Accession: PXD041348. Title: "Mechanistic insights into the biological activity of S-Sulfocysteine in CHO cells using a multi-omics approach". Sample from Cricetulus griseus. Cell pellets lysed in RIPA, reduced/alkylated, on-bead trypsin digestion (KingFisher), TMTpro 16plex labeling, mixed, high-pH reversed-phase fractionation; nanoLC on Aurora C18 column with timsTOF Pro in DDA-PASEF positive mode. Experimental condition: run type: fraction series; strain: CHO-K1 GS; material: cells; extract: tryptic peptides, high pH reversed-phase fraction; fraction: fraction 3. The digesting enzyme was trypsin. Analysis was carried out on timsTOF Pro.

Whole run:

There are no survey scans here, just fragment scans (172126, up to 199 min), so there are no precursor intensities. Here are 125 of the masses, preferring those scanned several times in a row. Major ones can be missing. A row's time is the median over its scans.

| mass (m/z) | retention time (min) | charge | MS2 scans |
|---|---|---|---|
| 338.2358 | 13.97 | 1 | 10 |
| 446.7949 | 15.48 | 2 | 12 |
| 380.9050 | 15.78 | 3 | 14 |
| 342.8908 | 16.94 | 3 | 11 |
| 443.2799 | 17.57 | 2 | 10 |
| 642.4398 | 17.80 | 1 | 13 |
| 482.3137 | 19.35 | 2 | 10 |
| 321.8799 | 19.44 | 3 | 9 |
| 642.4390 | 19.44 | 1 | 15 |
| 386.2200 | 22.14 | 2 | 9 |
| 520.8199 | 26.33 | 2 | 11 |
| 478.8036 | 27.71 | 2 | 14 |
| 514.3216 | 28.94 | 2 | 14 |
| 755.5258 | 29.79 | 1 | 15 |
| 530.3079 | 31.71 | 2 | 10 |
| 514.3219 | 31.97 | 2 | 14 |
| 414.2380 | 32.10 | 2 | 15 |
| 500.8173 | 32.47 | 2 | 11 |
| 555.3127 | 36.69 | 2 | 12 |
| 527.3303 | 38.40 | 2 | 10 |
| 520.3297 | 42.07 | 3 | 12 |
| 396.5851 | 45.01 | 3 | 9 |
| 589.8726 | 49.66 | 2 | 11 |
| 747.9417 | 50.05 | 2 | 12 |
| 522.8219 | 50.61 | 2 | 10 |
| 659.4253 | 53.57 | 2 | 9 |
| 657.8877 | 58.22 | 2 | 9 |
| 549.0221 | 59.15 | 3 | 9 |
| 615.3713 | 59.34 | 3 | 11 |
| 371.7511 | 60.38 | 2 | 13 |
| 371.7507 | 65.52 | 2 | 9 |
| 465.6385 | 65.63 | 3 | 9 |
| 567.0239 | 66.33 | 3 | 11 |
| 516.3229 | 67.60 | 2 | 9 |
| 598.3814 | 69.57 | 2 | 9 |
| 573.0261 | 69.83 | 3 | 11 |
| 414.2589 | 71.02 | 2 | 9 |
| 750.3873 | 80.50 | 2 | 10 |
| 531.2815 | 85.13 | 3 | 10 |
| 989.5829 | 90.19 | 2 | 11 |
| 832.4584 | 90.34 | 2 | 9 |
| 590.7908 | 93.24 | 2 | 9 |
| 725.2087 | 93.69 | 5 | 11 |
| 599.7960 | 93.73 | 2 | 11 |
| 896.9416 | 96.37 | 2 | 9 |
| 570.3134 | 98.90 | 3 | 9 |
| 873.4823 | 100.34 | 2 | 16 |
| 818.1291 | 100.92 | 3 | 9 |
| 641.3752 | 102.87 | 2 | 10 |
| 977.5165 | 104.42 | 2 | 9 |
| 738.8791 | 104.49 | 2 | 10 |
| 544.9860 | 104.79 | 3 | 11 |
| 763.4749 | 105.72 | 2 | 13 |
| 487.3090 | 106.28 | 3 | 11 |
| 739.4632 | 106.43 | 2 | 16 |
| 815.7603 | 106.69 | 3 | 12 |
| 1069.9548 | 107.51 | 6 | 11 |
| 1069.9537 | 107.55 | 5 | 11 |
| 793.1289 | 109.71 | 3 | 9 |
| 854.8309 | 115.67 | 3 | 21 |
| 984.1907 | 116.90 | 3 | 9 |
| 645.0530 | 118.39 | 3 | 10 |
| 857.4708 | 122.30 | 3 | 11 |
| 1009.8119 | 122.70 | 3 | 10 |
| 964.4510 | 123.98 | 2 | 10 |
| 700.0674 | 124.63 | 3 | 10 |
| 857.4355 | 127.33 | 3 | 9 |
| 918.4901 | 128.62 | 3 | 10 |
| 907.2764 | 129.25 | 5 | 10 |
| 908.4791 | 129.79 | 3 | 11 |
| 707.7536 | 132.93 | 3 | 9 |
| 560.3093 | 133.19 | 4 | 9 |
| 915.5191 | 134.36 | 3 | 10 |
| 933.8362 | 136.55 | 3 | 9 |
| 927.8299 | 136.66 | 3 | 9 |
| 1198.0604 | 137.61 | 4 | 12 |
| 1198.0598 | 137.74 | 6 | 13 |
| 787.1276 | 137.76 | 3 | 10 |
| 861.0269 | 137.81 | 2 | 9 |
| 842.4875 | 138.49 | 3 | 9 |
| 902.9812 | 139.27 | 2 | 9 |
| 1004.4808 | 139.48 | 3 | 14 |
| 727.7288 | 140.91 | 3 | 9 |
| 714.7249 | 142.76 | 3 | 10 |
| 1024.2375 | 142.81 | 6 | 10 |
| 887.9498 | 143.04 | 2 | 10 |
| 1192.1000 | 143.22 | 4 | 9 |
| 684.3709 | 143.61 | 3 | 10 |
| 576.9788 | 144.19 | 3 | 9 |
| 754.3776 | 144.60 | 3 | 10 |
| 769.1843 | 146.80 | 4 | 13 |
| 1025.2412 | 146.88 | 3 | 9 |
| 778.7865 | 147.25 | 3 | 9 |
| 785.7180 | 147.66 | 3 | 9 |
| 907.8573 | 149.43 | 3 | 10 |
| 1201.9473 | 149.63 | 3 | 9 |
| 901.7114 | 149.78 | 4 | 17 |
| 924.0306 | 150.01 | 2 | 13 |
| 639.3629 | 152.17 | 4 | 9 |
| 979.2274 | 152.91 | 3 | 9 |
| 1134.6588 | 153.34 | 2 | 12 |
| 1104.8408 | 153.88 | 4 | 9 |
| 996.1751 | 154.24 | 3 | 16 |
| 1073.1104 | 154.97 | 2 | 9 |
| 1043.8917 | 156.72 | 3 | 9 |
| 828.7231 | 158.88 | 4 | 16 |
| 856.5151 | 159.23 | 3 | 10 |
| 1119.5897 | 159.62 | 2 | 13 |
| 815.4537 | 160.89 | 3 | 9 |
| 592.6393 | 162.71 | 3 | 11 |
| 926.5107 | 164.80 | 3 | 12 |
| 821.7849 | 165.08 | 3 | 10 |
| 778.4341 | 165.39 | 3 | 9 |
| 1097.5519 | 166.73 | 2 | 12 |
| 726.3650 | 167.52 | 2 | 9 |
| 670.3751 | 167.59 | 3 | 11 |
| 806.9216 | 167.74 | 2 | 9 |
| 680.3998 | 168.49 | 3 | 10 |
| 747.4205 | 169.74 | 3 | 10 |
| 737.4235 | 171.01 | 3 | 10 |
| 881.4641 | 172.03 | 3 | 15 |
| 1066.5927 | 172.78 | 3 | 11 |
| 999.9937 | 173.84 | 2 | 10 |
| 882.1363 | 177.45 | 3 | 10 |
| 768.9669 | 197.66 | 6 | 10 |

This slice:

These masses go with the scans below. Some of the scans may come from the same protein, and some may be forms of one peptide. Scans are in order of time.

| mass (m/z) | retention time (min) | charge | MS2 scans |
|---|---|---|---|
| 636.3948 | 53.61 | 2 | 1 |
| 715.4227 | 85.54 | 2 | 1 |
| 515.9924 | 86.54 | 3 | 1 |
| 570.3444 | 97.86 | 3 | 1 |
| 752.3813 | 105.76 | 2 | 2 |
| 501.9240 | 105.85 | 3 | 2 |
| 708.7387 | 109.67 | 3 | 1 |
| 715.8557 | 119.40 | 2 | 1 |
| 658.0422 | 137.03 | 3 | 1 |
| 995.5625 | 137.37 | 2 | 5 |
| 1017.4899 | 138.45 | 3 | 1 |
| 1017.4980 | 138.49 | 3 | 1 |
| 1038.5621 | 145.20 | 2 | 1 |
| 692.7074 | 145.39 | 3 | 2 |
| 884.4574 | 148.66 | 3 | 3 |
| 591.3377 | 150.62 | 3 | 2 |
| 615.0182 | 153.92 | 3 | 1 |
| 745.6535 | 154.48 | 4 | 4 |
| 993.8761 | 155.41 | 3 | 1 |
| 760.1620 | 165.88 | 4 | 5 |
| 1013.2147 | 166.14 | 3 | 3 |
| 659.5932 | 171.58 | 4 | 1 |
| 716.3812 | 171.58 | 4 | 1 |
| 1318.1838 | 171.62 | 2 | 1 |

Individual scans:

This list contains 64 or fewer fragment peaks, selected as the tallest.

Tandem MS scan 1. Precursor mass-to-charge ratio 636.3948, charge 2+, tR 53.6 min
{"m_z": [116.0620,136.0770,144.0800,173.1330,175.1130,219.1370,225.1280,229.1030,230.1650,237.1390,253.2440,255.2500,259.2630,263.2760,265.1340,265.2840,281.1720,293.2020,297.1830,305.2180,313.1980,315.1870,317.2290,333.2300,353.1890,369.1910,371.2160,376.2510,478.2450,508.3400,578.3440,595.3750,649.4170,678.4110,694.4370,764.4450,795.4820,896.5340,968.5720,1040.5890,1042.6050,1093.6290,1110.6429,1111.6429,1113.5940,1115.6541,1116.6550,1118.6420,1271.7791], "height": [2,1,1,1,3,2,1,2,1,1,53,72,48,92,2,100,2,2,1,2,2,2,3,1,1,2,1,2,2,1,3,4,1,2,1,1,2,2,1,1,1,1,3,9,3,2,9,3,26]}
Fragment matches:
* 376.25 = b1
* 508.34 = y2
* 578.34 = b3
* 595.38 = y3
* 694.44 = y4
* 764.45 = b5
* 795.48 = y5
* 896.53 = y6
* 1271.78 = parent
Rank 1: (+304.21)-ATTVSGK(+304.21)
Probability correct: 85%
Protein: Transferrin receptor protein 1 (TFRC, Q07891)

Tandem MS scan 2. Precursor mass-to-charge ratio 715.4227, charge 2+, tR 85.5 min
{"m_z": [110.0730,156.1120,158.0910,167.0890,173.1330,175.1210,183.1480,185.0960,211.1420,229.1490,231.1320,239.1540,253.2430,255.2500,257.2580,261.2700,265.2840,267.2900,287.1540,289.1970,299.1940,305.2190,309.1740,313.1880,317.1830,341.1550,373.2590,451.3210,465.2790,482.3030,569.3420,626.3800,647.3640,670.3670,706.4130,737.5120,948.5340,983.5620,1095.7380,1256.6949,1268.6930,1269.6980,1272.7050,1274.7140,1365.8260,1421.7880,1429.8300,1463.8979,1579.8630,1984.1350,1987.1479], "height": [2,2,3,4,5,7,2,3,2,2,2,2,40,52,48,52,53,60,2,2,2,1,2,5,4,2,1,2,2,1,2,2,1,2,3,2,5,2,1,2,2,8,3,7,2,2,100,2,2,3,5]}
Fragment matches:
* 158.09 = y1-17
* 175.12 = y1
* 465.28 = y4-17
* 482.30 = y4
* 569.34 = y5
* 647.36 = b4
* 706.41 = parent-18^2
* 948.53 = b7
* 1429.83 = parent
Rank 1: (+304.21)-PSASLTSPPLR
Probability correct: 90%
Protein: Sterol carrier protein 2 (Scp2, G3GW11)

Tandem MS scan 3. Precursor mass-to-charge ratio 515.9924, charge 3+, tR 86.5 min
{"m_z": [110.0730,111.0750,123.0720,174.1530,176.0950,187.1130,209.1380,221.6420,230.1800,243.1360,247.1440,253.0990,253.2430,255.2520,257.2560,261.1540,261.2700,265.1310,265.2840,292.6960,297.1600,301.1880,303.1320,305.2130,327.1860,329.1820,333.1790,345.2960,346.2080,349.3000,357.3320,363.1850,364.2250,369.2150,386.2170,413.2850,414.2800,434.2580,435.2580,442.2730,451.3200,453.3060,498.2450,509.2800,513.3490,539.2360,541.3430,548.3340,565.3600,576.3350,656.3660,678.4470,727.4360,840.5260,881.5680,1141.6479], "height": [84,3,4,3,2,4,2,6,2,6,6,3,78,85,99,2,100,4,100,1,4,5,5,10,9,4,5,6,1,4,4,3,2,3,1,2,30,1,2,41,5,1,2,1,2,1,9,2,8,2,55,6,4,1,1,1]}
Fragment matches:
* 110.07 = Imm-H
* 111.08 = Imm-H iso1
* 221.64 = b1^2
* 305.21 = tag ion
* 369.22 = b4-18^2
* 414.28 = a1
* 442.27 = b1
* 451.32 = y1
* 513.35 = a2
* 541.34 = b2
* 548.33 = b7^2
* 565.36 = y2
* 656.37 = b3
* 678.45 = y3
Rank 1: (+304.21)-HVDVLINK(+304.21)
Probability correct: 98%
Protein: Sterol carrier protein 2 (Scp2, G3GW11)

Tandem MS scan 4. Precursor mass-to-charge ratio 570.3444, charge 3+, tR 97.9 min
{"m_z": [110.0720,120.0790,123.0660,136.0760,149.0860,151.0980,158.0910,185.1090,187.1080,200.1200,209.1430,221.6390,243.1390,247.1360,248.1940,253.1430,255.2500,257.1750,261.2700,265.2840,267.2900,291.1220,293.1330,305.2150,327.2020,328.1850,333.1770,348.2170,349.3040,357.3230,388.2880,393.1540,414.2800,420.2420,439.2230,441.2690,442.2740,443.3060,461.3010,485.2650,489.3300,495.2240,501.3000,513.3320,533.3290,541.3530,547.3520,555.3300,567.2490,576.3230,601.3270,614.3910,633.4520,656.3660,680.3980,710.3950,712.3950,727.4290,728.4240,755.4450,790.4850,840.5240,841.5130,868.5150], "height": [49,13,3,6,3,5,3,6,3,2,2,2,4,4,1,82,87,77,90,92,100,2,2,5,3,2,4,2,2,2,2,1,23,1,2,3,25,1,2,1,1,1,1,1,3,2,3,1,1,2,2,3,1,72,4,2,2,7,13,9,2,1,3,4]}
Against scan 3, this peptide measures about 163.06 Da heavier. The peaks in common include that scan's b1, b1^2 and b3. Shifted by that mass: scan 3's y1 to 614.39 (y2 here), y2 to 728.42 (y3 here), y3 to 841.51 (y4 here).
Fragment matches:
* 110.07 = Imm-H
* 136.08 = Imm-Y
* 221.64 = b1^2
* 305.22 = tag ion
* 328.19 = int. DVL
* 414.28 = a1
* 441.27 = int. DVLI
* 442.27 = b1
* 614.39 = y2
* 656.37 = b3
* 728.42 = y3
* 755.45 = b4
* 840.52 = a5
* 841.51 = y4
* 868.52 = b5
Rank 1: (+304.21)-HVDVLINK(+304.21)Y
Probability correct: 98%
Protein: Sterol carrier protein 2 (Scp2, G3GW11)

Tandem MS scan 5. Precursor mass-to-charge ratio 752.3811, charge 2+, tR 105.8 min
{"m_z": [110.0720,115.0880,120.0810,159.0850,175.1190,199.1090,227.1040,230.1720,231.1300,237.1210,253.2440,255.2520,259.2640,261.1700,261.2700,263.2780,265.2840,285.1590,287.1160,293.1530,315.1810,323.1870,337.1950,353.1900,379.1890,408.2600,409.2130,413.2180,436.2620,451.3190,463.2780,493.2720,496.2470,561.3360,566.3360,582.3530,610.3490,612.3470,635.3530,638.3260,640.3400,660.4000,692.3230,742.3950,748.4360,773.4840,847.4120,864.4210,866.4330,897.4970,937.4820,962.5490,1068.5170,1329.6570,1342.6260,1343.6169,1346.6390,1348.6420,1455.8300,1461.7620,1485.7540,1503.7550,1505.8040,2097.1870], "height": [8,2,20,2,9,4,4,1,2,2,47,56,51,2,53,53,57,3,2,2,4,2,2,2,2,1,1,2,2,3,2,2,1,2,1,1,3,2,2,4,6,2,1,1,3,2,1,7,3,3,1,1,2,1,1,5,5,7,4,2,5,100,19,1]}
Fragment matches:
* 120.08 = Imm-F
* 175.12 = y1
* 408.26 = a1
* 409.21 = y3
* 436.26 = b1
* 493.27 = b2
* 496.25 = y4
* 612.35 = a3
* 638.33 = y6
* 640.34 = b3
* 864.42 = y8
* 866.43 = b5
* 937.48 = b6
* 1068.52 = y10
* 1329.66 = b10
* 1503.76 = parent
Rank 1: (+304.21)-MGFPEAASSFR
Probability correct: 90%
Protein: Sterol carrier protein 2 (Scp2, G3GW11)

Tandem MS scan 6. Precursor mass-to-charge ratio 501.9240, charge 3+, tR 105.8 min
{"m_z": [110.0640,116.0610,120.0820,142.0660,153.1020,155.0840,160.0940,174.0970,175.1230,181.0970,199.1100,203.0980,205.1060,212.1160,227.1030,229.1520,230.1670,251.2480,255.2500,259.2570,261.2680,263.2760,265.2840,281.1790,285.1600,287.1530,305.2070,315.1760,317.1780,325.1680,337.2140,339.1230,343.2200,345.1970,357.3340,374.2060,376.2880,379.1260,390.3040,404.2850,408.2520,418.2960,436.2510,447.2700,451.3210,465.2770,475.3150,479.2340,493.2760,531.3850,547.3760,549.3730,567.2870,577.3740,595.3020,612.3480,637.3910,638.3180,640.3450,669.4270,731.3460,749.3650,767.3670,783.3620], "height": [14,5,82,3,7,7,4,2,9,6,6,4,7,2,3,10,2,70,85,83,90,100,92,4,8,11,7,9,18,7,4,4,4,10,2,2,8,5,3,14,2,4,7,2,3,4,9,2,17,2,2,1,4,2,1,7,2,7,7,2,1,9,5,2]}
The same neutral mass as scan 5, in a different charge state and at about the same time. Shared peaks include scan 5's b1, b2, b3 and y6.
Fragment matches:
* 120.08 = Imm-F
* 436.25 = b1
* 465.28 = a2
* 493.28 = b2
* 567.29 = y5
* 612.35 = a3
* 638.32 = y6
* 640.35 = b3
* 749.37 = y7-18
* 767.37 = y7
Rank 1: (+304.21)-MGFPEAASSFR
Probability correct: 98%
Protein: Sterol carrier protein 2 (Scp2, G3GW11)

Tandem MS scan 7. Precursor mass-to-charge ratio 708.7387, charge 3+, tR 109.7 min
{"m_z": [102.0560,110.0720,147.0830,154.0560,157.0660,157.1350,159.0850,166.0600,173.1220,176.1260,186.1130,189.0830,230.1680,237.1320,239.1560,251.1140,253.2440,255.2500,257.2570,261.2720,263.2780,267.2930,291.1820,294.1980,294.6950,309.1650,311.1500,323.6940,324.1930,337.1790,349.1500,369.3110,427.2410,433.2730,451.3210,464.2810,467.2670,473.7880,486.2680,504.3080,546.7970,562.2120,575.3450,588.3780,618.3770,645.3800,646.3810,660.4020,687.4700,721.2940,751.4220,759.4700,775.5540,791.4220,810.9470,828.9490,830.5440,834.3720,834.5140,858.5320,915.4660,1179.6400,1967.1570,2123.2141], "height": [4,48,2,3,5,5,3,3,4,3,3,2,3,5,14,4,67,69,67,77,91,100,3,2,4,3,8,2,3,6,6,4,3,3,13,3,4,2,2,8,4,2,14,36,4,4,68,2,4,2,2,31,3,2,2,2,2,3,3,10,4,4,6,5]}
Fragment matches:
* 102.06 = Imm-E
* 110.07 = Imm-H
* 294.70 = y2^2
* 433.27 = b2
* 451.32 = y1
* 504.31 = b3
* 546.80 = y6^2
* 575.35 = b4
* 588.38 = y2
* 646.38 = b5
* 759.47 = b6
* 810.95 = y12^2
* 830.54 = a7
* 834.51 = y4
* 858.53 = b7
* 1179.64 = y7
Rank 1: (+304.21)-GAAAAIVSSEEFVHK(+304.21)
Probability correct: 99%
Protein: Sterol carrier protein 2 (Scp2, G3GW11)

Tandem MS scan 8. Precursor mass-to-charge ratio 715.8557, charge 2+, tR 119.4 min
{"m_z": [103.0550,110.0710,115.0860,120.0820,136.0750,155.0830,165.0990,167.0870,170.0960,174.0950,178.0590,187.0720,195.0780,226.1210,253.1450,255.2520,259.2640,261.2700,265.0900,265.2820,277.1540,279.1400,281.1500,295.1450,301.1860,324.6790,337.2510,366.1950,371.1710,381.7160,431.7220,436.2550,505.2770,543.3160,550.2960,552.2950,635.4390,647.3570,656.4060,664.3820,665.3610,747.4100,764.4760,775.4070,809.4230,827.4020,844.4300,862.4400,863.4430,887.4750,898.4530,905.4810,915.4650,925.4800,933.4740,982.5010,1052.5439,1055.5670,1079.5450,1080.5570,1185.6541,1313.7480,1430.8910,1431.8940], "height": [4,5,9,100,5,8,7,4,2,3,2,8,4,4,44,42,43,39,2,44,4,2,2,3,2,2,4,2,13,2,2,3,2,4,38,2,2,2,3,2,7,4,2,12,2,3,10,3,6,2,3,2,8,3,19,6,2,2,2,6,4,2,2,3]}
Fragment matches:
* 120.08 = Imm-F
* 187.07 = y2-17
* 436.26 = b1
* 550.30 = b2
* 647.36 = b3
* 747.41 = a4
* 775.41 = b4
* 844.43 = b5-18
* 862.44 = b5
* 905.48 = a6
* 915.47 = b6-18
* 933.47 = b6
* 1052.54 = a7
* 1080.56 = b7
Rank 1: (+304.21)-MNPQSAFFQG
Probability correct: 99%
Protein: Sterol carrier protein 2 (Scp2, G3GW11)

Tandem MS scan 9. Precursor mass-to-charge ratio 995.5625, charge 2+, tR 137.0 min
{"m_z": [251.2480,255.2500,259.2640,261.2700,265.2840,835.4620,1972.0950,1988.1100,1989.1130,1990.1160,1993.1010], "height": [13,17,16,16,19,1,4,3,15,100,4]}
Fragment matches:
* 1990.12 = parent
Rank 1: (+304.21)-ELNVMFIETSAK(+304.21)
Probability correct: 60%
Protein: Ras-related protein Rab-6A (Rab6a, A0A8C2MG78), if the peptide is right

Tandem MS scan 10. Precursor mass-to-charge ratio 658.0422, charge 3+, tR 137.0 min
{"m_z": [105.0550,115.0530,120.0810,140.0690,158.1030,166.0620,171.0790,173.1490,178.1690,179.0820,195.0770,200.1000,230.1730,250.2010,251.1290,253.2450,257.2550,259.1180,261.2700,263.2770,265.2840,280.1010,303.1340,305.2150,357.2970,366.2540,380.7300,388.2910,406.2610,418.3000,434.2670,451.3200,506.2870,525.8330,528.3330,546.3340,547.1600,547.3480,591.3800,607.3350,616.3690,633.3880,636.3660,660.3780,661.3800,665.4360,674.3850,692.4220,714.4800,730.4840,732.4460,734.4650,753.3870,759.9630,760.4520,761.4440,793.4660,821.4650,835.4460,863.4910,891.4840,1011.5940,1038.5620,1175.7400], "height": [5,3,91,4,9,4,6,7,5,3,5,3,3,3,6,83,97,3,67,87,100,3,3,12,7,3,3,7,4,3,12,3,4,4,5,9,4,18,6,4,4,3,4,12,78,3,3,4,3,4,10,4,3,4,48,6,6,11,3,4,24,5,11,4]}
Fragment matches:
* 120.08 = Imm-F
* 305.22 = tag ion
* 406.26 = a1
* 451.32 = y1
* 547.35 = b2
* 591.38 = y3
* 633.39 = a3
* 661.38 = b3
* 692.42 = y4
* 760.45 = b4
* 821.47 = y5
* 891.48 = b5
* 1038.56 = b6
Rank 1: (+304.21)-ELNVMFIETS(-18.01)AK(+304.21)
Probability correct: 70%
Could also be: (+304.21)-ELNVMFIET(-18.01)SAK(+304.21) (15%)
Protein: Ras-related protein Rab-6A (Rab6a, A0A8C2MG78)

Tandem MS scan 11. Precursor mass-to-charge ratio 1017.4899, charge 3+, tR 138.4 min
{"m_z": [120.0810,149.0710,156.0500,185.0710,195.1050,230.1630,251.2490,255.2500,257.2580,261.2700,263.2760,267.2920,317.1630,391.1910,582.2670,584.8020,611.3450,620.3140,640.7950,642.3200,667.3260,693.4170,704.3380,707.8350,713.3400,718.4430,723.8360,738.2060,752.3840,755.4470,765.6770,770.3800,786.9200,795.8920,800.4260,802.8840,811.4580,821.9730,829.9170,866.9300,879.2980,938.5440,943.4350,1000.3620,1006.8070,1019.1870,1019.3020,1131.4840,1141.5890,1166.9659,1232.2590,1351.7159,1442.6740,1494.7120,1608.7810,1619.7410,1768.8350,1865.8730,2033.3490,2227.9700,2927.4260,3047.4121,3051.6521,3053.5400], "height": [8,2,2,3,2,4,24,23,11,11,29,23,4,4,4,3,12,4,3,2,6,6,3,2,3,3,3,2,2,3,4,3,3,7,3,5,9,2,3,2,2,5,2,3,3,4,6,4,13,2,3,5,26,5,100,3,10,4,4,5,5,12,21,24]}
Fragment matches:
* 120.08 = Imm-F
* 611.35 = y2
* 693.42 = b3
* 707.84 = y9^2
* 795.89 = y11-18^2
* 811.46 = y4
* 1141.59 = y7
* 1442.67 = b9
* 1494.71 = y10-17
* 1608.78 = y11
* 1619.74 = b11-17
* 1768.84 = y12
Rank 1: (+304.21)-LFQNMETNC(+57.02)PPSWNTDSLC(+57.02)K(+304.21)
Probability correct: 90%
Protein: Transferrin receptor protein 1 (TFRC, Q07891)

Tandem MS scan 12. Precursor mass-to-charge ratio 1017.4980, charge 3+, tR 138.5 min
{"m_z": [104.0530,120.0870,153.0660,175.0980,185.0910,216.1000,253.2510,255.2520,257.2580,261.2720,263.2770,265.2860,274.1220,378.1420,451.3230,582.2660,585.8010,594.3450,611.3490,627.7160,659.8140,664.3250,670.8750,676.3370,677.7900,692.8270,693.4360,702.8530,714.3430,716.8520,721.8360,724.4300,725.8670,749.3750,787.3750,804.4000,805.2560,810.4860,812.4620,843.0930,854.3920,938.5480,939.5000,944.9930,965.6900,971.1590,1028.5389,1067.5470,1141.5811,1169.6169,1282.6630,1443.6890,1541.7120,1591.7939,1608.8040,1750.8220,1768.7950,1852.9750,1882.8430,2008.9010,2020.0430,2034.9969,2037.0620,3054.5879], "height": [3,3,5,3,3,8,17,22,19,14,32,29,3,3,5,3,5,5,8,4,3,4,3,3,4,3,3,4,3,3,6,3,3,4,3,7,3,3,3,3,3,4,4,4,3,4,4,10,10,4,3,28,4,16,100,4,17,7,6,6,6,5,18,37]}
The same precursor as scan 11 and at about the same time. The peaks in common include that scan's y2, y7 and y11.
Fragment matches:
* 104.05 = Imm-M
* 451.32 = y1
* 582.27 = int. PPSWN
* 611.35 = y2
* 664.33 = y8^2
* 693.44 = b3
* 724.43 = y3
* 1067.55 = b6
* 1141.58 = y7
* 1282.66 = b8
* 1591.79 = y11-17
* 1608.80 = y11
* 1750.82 = y12-18
* 1882.84 = y13
Rank 1: (+304.21)-LFQNMETNC(+57.02)PPSWNTDSLC(+57.02)K(+304.21)
Probability correct: 99%
Protein: Transferrin receptor protein 1 (TFRC, Q07891)

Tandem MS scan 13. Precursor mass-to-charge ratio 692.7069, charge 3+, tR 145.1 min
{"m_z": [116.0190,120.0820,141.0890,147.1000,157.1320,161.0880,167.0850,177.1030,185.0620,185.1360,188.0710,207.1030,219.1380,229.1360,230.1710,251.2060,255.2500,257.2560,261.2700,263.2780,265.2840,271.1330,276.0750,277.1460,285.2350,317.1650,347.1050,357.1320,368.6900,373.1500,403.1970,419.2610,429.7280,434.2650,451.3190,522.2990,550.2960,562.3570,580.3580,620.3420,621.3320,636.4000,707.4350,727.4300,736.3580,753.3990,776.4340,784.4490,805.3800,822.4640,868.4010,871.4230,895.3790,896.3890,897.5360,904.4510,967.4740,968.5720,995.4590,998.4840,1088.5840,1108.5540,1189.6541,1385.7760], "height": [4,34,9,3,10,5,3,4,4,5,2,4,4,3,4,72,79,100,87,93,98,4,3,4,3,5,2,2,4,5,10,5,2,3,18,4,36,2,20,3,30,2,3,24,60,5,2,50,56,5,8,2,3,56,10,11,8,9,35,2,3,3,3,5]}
Fragment matches:
* 120.08 = Imm-F
* 419.26 = b2
* 451.32 = y1
* 522.30 = a3
* 550.30 = b3
* 562.36 = y2-18
* 580.36 = y2
* 621.33 = b4
* 727.43 = y3
* 736.36 = b5
* 784.45 = y4
* 868.40 = a6
* 896.39 = b6
* 897.54 = y5
* 968.57 = y6
* 995.46 = b7
* 1108.55 = b8
Rank 1: (+304.21)-GGMADC(+57.02)VLALGFEK(+304.21)
Probability correct: 99%
Protein: Sterol carrier protein 2 (Scp2, G3GW11)

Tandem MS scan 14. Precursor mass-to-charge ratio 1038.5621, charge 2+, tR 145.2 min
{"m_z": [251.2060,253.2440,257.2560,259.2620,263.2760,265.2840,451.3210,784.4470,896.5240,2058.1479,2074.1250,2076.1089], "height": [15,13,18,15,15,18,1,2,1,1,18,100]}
Fragment matches:
* 451.32 = y1
* 784.45 = y4
* 2076.11 = parent
Rank 1: (+304.21)-GGMADC(+57.02)VLALGFEK(+304.21)
Probability correct: 60%
Protein: Sterol carrier protein 2 (Scp2, G3GW11), if the peptide is right

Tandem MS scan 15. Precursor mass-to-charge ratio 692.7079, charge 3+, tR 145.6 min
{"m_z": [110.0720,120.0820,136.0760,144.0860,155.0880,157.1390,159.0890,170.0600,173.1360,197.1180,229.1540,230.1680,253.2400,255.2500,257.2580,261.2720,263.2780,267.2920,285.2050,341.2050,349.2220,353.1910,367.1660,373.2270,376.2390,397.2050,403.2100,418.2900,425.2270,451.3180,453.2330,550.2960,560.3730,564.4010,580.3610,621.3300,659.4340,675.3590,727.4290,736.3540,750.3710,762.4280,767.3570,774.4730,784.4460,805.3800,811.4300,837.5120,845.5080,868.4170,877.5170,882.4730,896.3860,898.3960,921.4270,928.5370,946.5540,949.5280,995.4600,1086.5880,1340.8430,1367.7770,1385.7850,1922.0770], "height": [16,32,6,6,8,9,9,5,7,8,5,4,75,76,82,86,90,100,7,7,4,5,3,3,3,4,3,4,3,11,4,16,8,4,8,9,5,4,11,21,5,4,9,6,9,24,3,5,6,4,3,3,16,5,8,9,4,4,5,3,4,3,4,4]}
Same precursor as scan 13. The peaks in common include scan 13's b4, b5, b6, b7, y1, y2, y3 and y4.
Fragment matches:
* 120.08 = Imm-F
* 451.32 = y1
* 550.30 = b3
* 580.36 = y2
* 621.33 = b4
* 727.43 = y3
* 736.35 = b5
* 784.45 = y4
* 896.39 = b6
* 995.46 = b7
Rank 1: (+304.21)-GGMADC(+57.02)VLALGFEK(+304.21)
Probability correct: 90%
Protein: Sterol carrier protein 2 (Scp2, G3GW11)

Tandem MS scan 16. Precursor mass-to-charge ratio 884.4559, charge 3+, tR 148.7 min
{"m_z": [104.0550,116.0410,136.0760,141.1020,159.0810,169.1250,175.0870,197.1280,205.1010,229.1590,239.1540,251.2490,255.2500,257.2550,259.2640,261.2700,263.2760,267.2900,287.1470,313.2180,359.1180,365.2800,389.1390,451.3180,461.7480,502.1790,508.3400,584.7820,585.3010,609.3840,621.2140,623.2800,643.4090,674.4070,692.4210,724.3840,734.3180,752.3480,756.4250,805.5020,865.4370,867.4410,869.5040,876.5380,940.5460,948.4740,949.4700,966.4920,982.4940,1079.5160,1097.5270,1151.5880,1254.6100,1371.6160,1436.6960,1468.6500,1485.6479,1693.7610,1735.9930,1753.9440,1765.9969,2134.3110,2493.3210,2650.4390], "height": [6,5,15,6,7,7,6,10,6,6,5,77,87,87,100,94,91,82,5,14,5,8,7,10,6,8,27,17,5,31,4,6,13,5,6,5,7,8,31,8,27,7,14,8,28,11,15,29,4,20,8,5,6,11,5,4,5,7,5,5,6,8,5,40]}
Fragment matches:
* 104.06 = Imm-M
* 451.32 = y1
* 508.34 = y2
* 609.38 = y3
* 692.42 = y4-64
* 752.35 = b4
* 756.43 = y4
* 865.44 = b5
* 869.50 = y5
* 940.55 = y6
* 948.47 = b6-18
* 966.49 = b6
* 1079.52 = b7-18
* 1097.53 = b7
* 1485.65 = b11
Rank 1: (+304.21)-ADC(+57.02)TITMADSDLLALM(+15.99)TGK(+304.21)
Probability correct: 99%
Protein: Sterol carrier protein 2 (Scp2, G3GW11)

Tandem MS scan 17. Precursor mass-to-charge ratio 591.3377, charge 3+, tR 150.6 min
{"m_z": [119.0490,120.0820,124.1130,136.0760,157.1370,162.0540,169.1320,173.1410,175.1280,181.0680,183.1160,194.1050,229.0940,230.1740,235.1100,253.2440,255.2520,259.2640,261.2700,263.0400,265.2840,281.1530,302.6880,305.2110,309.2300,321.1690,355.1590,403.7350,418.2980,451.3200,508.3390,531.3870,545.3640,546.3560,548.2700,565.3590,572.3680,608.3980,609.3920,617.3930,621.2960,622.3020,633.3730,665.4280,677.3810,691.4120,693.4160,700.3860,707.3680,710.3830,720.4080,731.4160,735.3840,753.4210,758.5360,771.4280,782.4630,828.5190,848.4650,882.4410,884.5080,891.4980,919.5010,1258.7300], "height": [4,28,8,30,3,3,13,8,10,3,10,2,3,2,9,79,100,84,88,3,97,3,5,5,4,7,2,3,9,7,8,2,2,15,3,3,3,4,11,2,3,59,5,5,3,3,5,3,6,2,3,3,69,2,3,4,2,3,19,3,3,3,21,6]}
Against scan 16, the neutral mass is about 879.35 Da lighter. Recurring here: that scan's y1, y2 and y3.
Fragment matches:
* 305.21 = tag ion
* 451.32 = y1
* 508.34 = y2
* 609.39 = y3
* 622.30 = b3
* 633.37 = y9^2
* 735.38 = b4
* 848.47 = b5
* 919.50 = b6
Rank 1: (+304.21)-DSDLLALMTGK(+304.21)
Probability correct: 99%
Protein: Sterol carrier protein 2 (Scp2, G3GW11)

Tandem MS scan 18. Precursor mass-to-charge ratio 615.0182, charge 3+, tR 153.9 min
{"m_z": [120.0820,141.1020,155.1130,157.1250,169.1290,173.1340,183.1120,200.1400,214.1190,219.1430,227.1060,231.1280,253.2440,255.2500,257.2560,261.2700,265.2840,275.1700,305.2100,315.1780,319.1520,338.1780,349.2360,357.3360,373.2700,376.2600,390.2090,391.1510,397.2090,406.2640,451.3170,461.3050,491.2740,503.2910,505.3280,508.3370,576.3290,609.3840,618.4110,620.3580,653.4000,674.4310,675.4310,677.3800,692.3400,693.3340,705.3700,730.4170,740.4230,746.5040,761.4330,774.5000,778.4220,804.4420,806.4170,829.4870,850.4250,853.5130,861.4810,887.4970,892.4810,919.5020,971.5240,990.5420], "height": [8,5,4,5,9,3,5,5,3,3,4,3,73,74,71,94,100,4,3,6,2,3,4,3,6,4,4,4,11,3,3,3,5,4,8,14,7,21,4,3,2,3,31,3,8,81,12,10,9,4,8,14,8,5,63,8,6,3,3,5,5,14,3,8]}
Relative to scan 17, the neutral mass is about 71.04 Da heavier. Recurring here: that scan's y1, y2 and y3. Moved by the same mass: that scan's b3 to 693.33 (b4 here), b4 to 806.42 (b5 here), b5 to 919.50 (b6 here), b6 to 990.54 (b7 here).
Fragment matches:
* 305.21 = tag ion
* 451.32 = y1
* 491.27 = b2
* 508.34 = y2
* 609.38 = y3
* 693.33 = b4
* 740.42 = y4
* 778.42 = a5
* 806.42 = b5
* 853.51 = y5
* 919.50 = b6
* 990.54 = b7
Rank 1: (+304.21)-ADSDLLALMTGK(+304.21)
Probability correct: 99%
Protein: Sterol carrier protein 2 (Scp2, G3GW11)

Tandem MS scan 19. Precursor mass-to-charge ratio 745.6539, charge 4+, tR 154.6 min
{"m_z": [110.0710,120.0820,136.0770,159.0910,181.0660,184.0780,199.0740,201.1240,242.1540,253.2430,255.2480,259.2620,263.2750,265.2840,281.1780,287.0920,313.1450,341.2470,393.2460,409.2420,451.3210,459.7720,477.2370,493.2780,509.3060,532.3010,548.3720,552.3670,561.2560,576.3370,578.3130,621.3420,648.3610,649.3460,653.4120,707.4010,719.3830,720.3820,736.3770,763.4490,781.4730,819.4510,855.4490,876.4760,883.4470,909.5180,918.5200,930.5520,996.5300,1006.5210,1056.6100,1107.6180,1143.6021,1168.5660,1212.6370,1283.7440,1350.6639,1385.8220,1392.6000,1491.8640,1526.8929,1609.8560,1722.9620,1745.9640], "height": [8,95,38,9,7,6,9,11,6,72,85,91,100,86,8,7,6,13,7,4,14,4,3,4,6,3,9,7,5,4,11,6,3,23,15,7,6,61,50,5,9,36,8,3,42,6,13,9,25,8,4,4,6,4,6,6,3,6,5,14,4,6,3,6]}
Fragment matches:
* 120.08 = Imm-F
* 136.08 = Imm-Y
* 451.32 = y1
* 477.24 = int. VVYD
* 552.37 = y2
* 578.31 = b3
* 649.35 = b4
* 653.41 = y3
* 720.38 = b5
* 781.47 = y4
* 819.45 = b6
* 918.52 = b7
* 1056.61 = y6
Rank 1: (+304.21)-DSAAAVVVYDITNVNSFQQTTK(+304.21)
Probability correct: 99%
Protein: a variant or close relative of Ras-related protein Rab-6A (Rab6a, A0A8C2MG78)

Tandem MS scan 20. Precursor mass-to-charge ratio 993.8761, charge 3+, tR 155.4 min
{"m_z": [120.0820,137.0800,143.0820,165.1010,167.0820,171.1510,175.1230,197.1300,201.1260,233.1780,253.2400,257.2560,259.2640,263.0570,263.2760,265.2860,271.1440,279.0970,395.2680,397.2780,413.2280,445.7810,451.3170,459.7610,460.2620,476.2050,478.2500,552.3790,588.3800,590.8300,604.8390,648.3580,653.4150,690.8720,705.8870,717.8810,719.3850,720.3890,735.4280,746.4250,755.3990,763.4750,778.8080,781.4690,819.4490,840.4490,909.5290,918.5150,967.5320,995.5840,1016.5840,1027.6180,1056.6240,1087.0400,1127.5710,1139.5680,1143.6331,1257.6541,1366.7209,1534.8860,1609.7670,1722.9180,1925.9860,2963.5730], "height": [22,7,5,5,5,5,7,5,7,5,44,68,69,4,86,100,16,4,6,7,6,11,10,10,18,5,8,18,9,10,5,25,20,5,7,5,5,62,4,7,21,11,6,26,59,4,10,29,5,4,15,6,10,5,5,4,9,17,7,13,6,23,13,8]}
The same neutral mass as scan 19, at another charge. Recurring here: that scan's b5, b6, b7, y1, y3 and y4.
Fragment matches:
* 120.08 = Imm-F
* 451.32 = y1
* 653.42 = y3
* 720.39 = b5
* 781.47 = y4
* 819.45 = b6
* 909.53 = y5
* 918.52 = b7
* 1143.63 = y7
* 1257.65 = y8
* 1722.92 = b14
Rank 1: (+304.21)-DSAAAVVVYDITNVNSFQQTTK(+304.21)
Probability correct: 90%
Protein: a variant or close relative of Ras-related protein Rab-6A (Rab6a, A0A8C2MG78)

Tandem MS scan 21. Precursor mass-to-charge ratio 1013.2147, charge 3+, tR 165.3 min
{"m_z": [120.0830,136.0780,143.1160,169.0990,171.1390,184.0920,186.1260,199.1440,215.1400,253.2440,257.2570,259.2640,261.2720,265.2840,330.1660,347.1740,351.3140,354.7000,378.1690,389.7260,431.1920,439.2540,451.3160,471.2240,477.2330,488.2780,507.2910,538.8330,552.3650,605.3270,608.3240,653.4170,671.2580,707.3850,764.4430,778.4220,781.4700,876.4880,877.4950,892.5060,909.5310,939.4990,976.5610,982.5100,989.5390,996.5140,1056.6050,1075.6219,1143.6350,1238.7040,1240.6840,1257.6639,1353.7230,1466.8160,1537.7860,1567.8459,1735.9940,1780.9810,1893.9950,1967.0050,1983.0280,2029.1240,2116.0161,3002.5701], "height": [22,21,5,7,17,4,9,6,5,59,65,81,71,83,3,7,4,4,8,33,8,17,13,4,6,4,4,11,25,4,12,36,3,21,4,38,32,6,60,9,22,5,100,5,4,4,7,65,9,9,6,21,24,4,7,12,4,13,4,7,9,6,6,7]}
Fragment matches:
* 120.08 = Imm-F
* 136.08 = Imm-Y
* 199.14 = int. VV
* 215.14 = int. IT
* 330.17 = int. DIT
* 451.32 = y1
* 477.23 = int. VVYD
* 552.37 = y2
* 608.32 = b3
* 653.42 = y3
* 707.39 = b4
* 764.44 = y4-17
* 778.42 = b5
* 781.47 = y4
* 877.50 = b6
* 892.51 = y5-17
* 909.53 = y5
* 976.56 = b7
* 1056.61 = y6
* 1075.62 = b8
* 1143.64 = y7
* 1238.70 = b9
* 1257.66 = y8
* 1353.72 = b10
* 1466.82 = b11
* 1567.85 = b12
* 1780.98 = b14
Rank 1: (+304.21)-DSTVAVVVYDITNVNSFQQTTK(+304.21)
Probability correct: 99%
Protein: Ras-related protein Rab-6A (Rab6a, A0A8C2MG78)

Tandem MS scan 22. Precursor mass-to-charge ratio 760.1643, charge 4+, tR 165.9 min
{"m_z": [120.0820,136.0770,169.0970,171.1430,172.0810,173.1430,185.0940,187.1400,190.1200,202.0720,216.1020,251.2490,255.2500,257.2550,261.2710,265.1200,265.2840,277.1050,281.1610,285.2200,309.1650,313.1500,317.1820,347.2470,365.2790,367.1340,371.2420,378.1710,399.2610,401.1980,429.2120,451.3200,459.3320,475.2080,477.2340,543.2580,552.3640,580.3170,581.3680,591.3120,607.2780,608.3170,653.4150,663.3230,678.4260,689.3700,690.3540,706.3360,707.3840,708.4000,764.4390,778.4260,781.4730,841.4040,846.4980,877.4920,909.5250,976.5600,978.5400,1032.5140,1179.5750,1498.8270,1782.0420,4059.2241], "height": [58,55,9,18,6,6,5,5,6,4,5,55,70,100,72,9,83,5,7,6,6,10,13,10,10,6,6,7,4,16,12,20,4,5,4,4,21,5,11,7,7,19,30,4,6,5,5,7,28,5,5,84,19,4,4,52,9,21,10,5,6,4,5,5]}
The same neutral mass as scan 21, at another charge. Shared peaks include scan 21's b5, b6, b7, y1, y2, y3, y4 and y5.
Fragment matches:
* 120.08 = Imm-F
* 136.08 = Imm-Y
* 451.32 = y1
* 477.23 = int. VVYD
* 552.36 = y2
* 580.32 = a3
* 608.32 = b3
* 653.42 = y3
* 689.37 = b4-18
* 707.38 = b4
* 764.44 = y4-17
* 778.43 = b5
* 781.47 = y4
* 877.49 = b6
* 909.53 = y5
* 976.56 = b7
Rank 1: (+304.21)-DSTVAVVVYDITNVNSFQQTTK(+304.21)
Probability correct: 90%
Protein: Ras-related protein Rab-6A (Rab6a, A0A8C2MG78)

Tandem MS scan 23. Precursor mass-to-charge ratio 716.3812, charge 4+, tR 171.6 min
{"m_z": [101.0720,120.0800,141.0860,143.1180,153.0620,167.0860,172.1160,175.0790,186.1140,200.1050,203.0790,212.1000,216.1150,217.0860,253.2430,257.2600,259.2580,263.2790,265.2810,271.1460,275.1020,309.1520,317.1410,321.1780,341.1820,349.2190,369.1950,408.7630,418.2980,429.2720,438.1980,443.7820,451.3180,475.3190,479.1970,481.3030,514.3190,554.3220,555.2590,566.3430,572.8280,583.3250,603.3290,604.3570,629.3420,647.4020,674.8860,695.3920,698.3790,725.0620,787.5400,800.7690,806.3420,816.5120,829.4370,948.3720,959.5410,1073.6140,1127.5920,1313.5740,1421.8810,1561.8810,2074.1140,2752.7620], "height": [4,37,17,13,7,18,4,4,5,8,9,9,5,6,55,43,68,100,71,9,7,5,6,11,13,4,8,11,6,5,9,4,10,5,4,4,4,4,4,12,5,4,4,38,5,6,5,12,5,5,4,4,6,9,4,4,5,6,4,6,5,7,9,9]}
Fragment matches:
* 101.07 = Imm-Q
* 120.08 = Imm-F
* 451.32 = y1
* 475.32 = b2
* 566.34 = y2
* 604.36 = b3
* 695.39 = y3
* 816.51 = b5
* 1127.59 = y7
Rank 1: (+304.21)-AVEIVAQEMMTDLPSTFEDK(+304.21)
Probability correct: 90%
Protein: Sterol carrier protein 2 (Scp2, G3GW11)

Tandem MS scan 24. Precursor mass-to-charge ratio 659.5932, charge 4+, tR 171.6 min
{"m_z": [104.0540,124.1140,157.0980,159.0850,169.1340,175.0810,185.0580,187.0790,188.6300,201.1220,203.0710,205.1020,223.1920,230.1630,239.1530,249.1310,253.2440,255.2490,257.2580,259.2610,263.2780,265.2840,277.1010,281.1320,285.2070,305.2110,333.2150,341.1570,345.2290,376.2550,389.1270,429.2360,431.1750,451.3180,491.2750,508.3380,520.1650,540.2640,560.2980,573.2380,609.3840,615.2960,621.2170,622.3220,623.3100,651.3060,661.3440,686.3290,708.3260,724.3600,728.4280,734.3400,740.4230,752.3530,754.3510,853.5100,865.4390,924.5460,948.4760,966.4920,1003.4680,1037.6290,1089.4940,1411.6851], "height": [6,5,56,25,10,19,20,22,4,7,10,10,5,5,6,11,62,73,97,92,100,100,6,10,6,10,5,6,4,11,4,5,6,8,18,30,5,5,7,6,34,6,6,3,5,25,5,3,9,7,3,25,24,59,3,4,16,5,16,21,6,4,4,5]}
Against scan 16, the neutral mass is about 16.00 Da lighter. The peaks in common include scan 16's b4, b5, b6, y1, y2 and y3. Moved by the same mass: scan 16's y4 to 740.42, y5 to 853.51, y6 to 924.55.
Fragment matches:
* 104.05 = Imm-M
* 305.21 = tag ion
* 389.13 = int. ADSD
* 431.18 = int. DSDL
* 451.32 = y1
* 491.28 = b2
* 508.34 = y2
* 609.38 = y3
* 623.31 = a3
* 651.31 = b3
* 724.36 = a4
* 734.34 = b4-18
* 740.42 = y4
* 752.35 = b4
* 853.51 = y5
* 865.44 = b5
* 924.55 = y6
* 948.48 = b6-18
* 966.49 = b6
* 1037.63 = y7
Rank 1: (+304.21)-ADC(+57.02)TITMADSDLLALMTGK(+304.21)
Probability correct: 99%
Protein: Sterol carrier protein 2 (Scp2, G3GW11)

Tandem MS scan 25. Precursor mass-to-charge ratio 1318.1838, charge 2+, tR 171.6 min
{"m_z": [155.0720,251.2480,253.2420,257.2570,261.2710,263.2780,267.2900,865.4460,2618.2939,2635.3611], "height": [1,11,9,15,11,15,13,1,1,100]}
Fragment matches:
* 865.45 = b5
* 2635.36 = parent
Rank 1: (+304.21)-ADC(+57.02)TITMADSDLLALMTGK(+304.21)
Probability correct: 60%
Protein: Sterol carrier protein 2 (Scp2, G3GW11), if the peptide is right

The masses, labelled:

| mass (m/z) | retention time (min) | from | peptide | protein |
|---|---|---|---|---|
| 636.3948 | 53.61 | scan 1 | (+304.21)-ATTVSGK(+304.21) | TFRC |
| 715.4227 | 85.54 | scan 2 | (+304.21)-PSASLTSPPLR | Scp2 |
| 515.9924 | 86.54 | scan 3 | (+304.21)-HVDVLINK(+304.21) | Scp2 |
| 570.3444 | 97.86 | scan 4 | (+304.21)-HVDVLINK(+304.21)Y | Scp2 |
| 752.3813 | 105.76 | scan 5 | (+304.21)-MGFPEAASSFR | Scp2 |
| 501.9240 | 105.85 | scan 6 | (+304.21)-MGFPEAASSFR | Scp2 |
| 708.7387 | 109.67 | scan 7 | (+304.21)-GAAAAIVSSEEFVHK(+304.21) | Scp2 |
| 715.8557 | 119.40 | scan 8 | (+304.21)-MNPQSAFFQG | Scp2 |
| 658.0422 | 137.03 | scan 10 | (+304.21)-ELNVMFIETS(-18.01)AK(+304.21) (site uncertain) | Rab6a |
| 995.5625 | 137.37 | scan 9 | (+304.21)-ELNVMFIETSAK(+304.21) (uncertain) | Rab6a, if the peptide is right |
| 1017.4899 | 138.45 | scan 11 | (+304.21)-LFQNMETNC(+57.02)PPSWNTDSLC(+57.02)K(+304.21) | TFRC |
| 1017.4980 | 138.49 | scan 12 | (+304.21)-LFQNMETNC(+57.02)PPSWNTDSLC(+57.02)K(+304.21) | TFRC |
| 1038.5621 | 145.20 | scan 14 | (+304.21)-GGMADC(+57.02)VLALGFEK(+304.21) (uncertain) | Scp2, if the peptide is right |
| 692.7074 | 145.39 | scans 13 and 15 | (+304.21)-GGMADC(+57.02)VLALGFEK(+304.21) | Scp2 |
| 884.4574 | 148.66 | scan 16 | (+304.21)-ADC(+57.02)TITMADSDLLALM(+15.99)TGK(+304.21) | Scp2 |
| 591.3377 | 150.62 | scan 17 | (+304.21)-DSDLLALMTGK(+304.21) | Scp2 |
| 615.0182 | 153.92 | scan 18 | (+304.21)-ADSDLLALMTGK(+304.21) | Scp2 |
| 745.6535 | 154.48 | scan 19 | (+304.21)-DSAAAVVVYDITNVNSFQQTTK(+304.21) | a variant or close relative of Rab6a |
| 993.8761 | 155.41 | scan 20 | (+304.21)-DSAAAVVVYDITNVNSFQQTTK(+304.21) | a variant or close relative of Rab6a |
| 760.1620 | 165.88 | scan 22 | (+304.21)-DSTVAVVVYDITNVNSFQQTTK(+304.21) | Rab6a |
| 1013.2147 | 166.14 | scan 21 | (+304.21)-DSTVAVVVYDITNVNSFQQTTK(+304.21) | Rab6a |
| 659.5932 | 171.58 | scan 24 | (+304.21)-ADC(+57.02)TITMADSDLLALMTGK(+304.21) | Scp2 |
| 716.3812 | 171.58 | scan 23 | (+304.21)-AVEIVAQEMMTDLPSTFEDK(+304.21) | Scp2 |
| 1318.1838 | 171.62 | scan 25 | (+304.21)-ADC(+57.02)TITMADSDLLALMTGK(+304.21) (uncertain) | Scp2, if the peptide is right |

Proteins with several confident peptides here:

- Scans 1, 11 and 12: 2 peptides of Transferrin receptor protein 1 (TFRC, Q07891). These scans cover residues 222-228 and 342-361 of its 757 residues.
- Scans 2, 3, 4, 5, 6, 7, 8, 13, 15, 16, 17, 18, 23 and 24: 11 peptides of Sterol carrier protein 2 (Scp2, G3GW11). These scans cover residues 2-12, 110-123, 143-151, 230-244, 251-270, 405-415 and 493-521 of its 547 residues. Scans 14 and 25 may belong here too.
- Scans 10, 19, 20, 21 and 22: 3 peptides of Ras-related protein Rab-6A (Rab6a, A0A8C2MG78) or of its close relatives. Scan 9 may belong here too.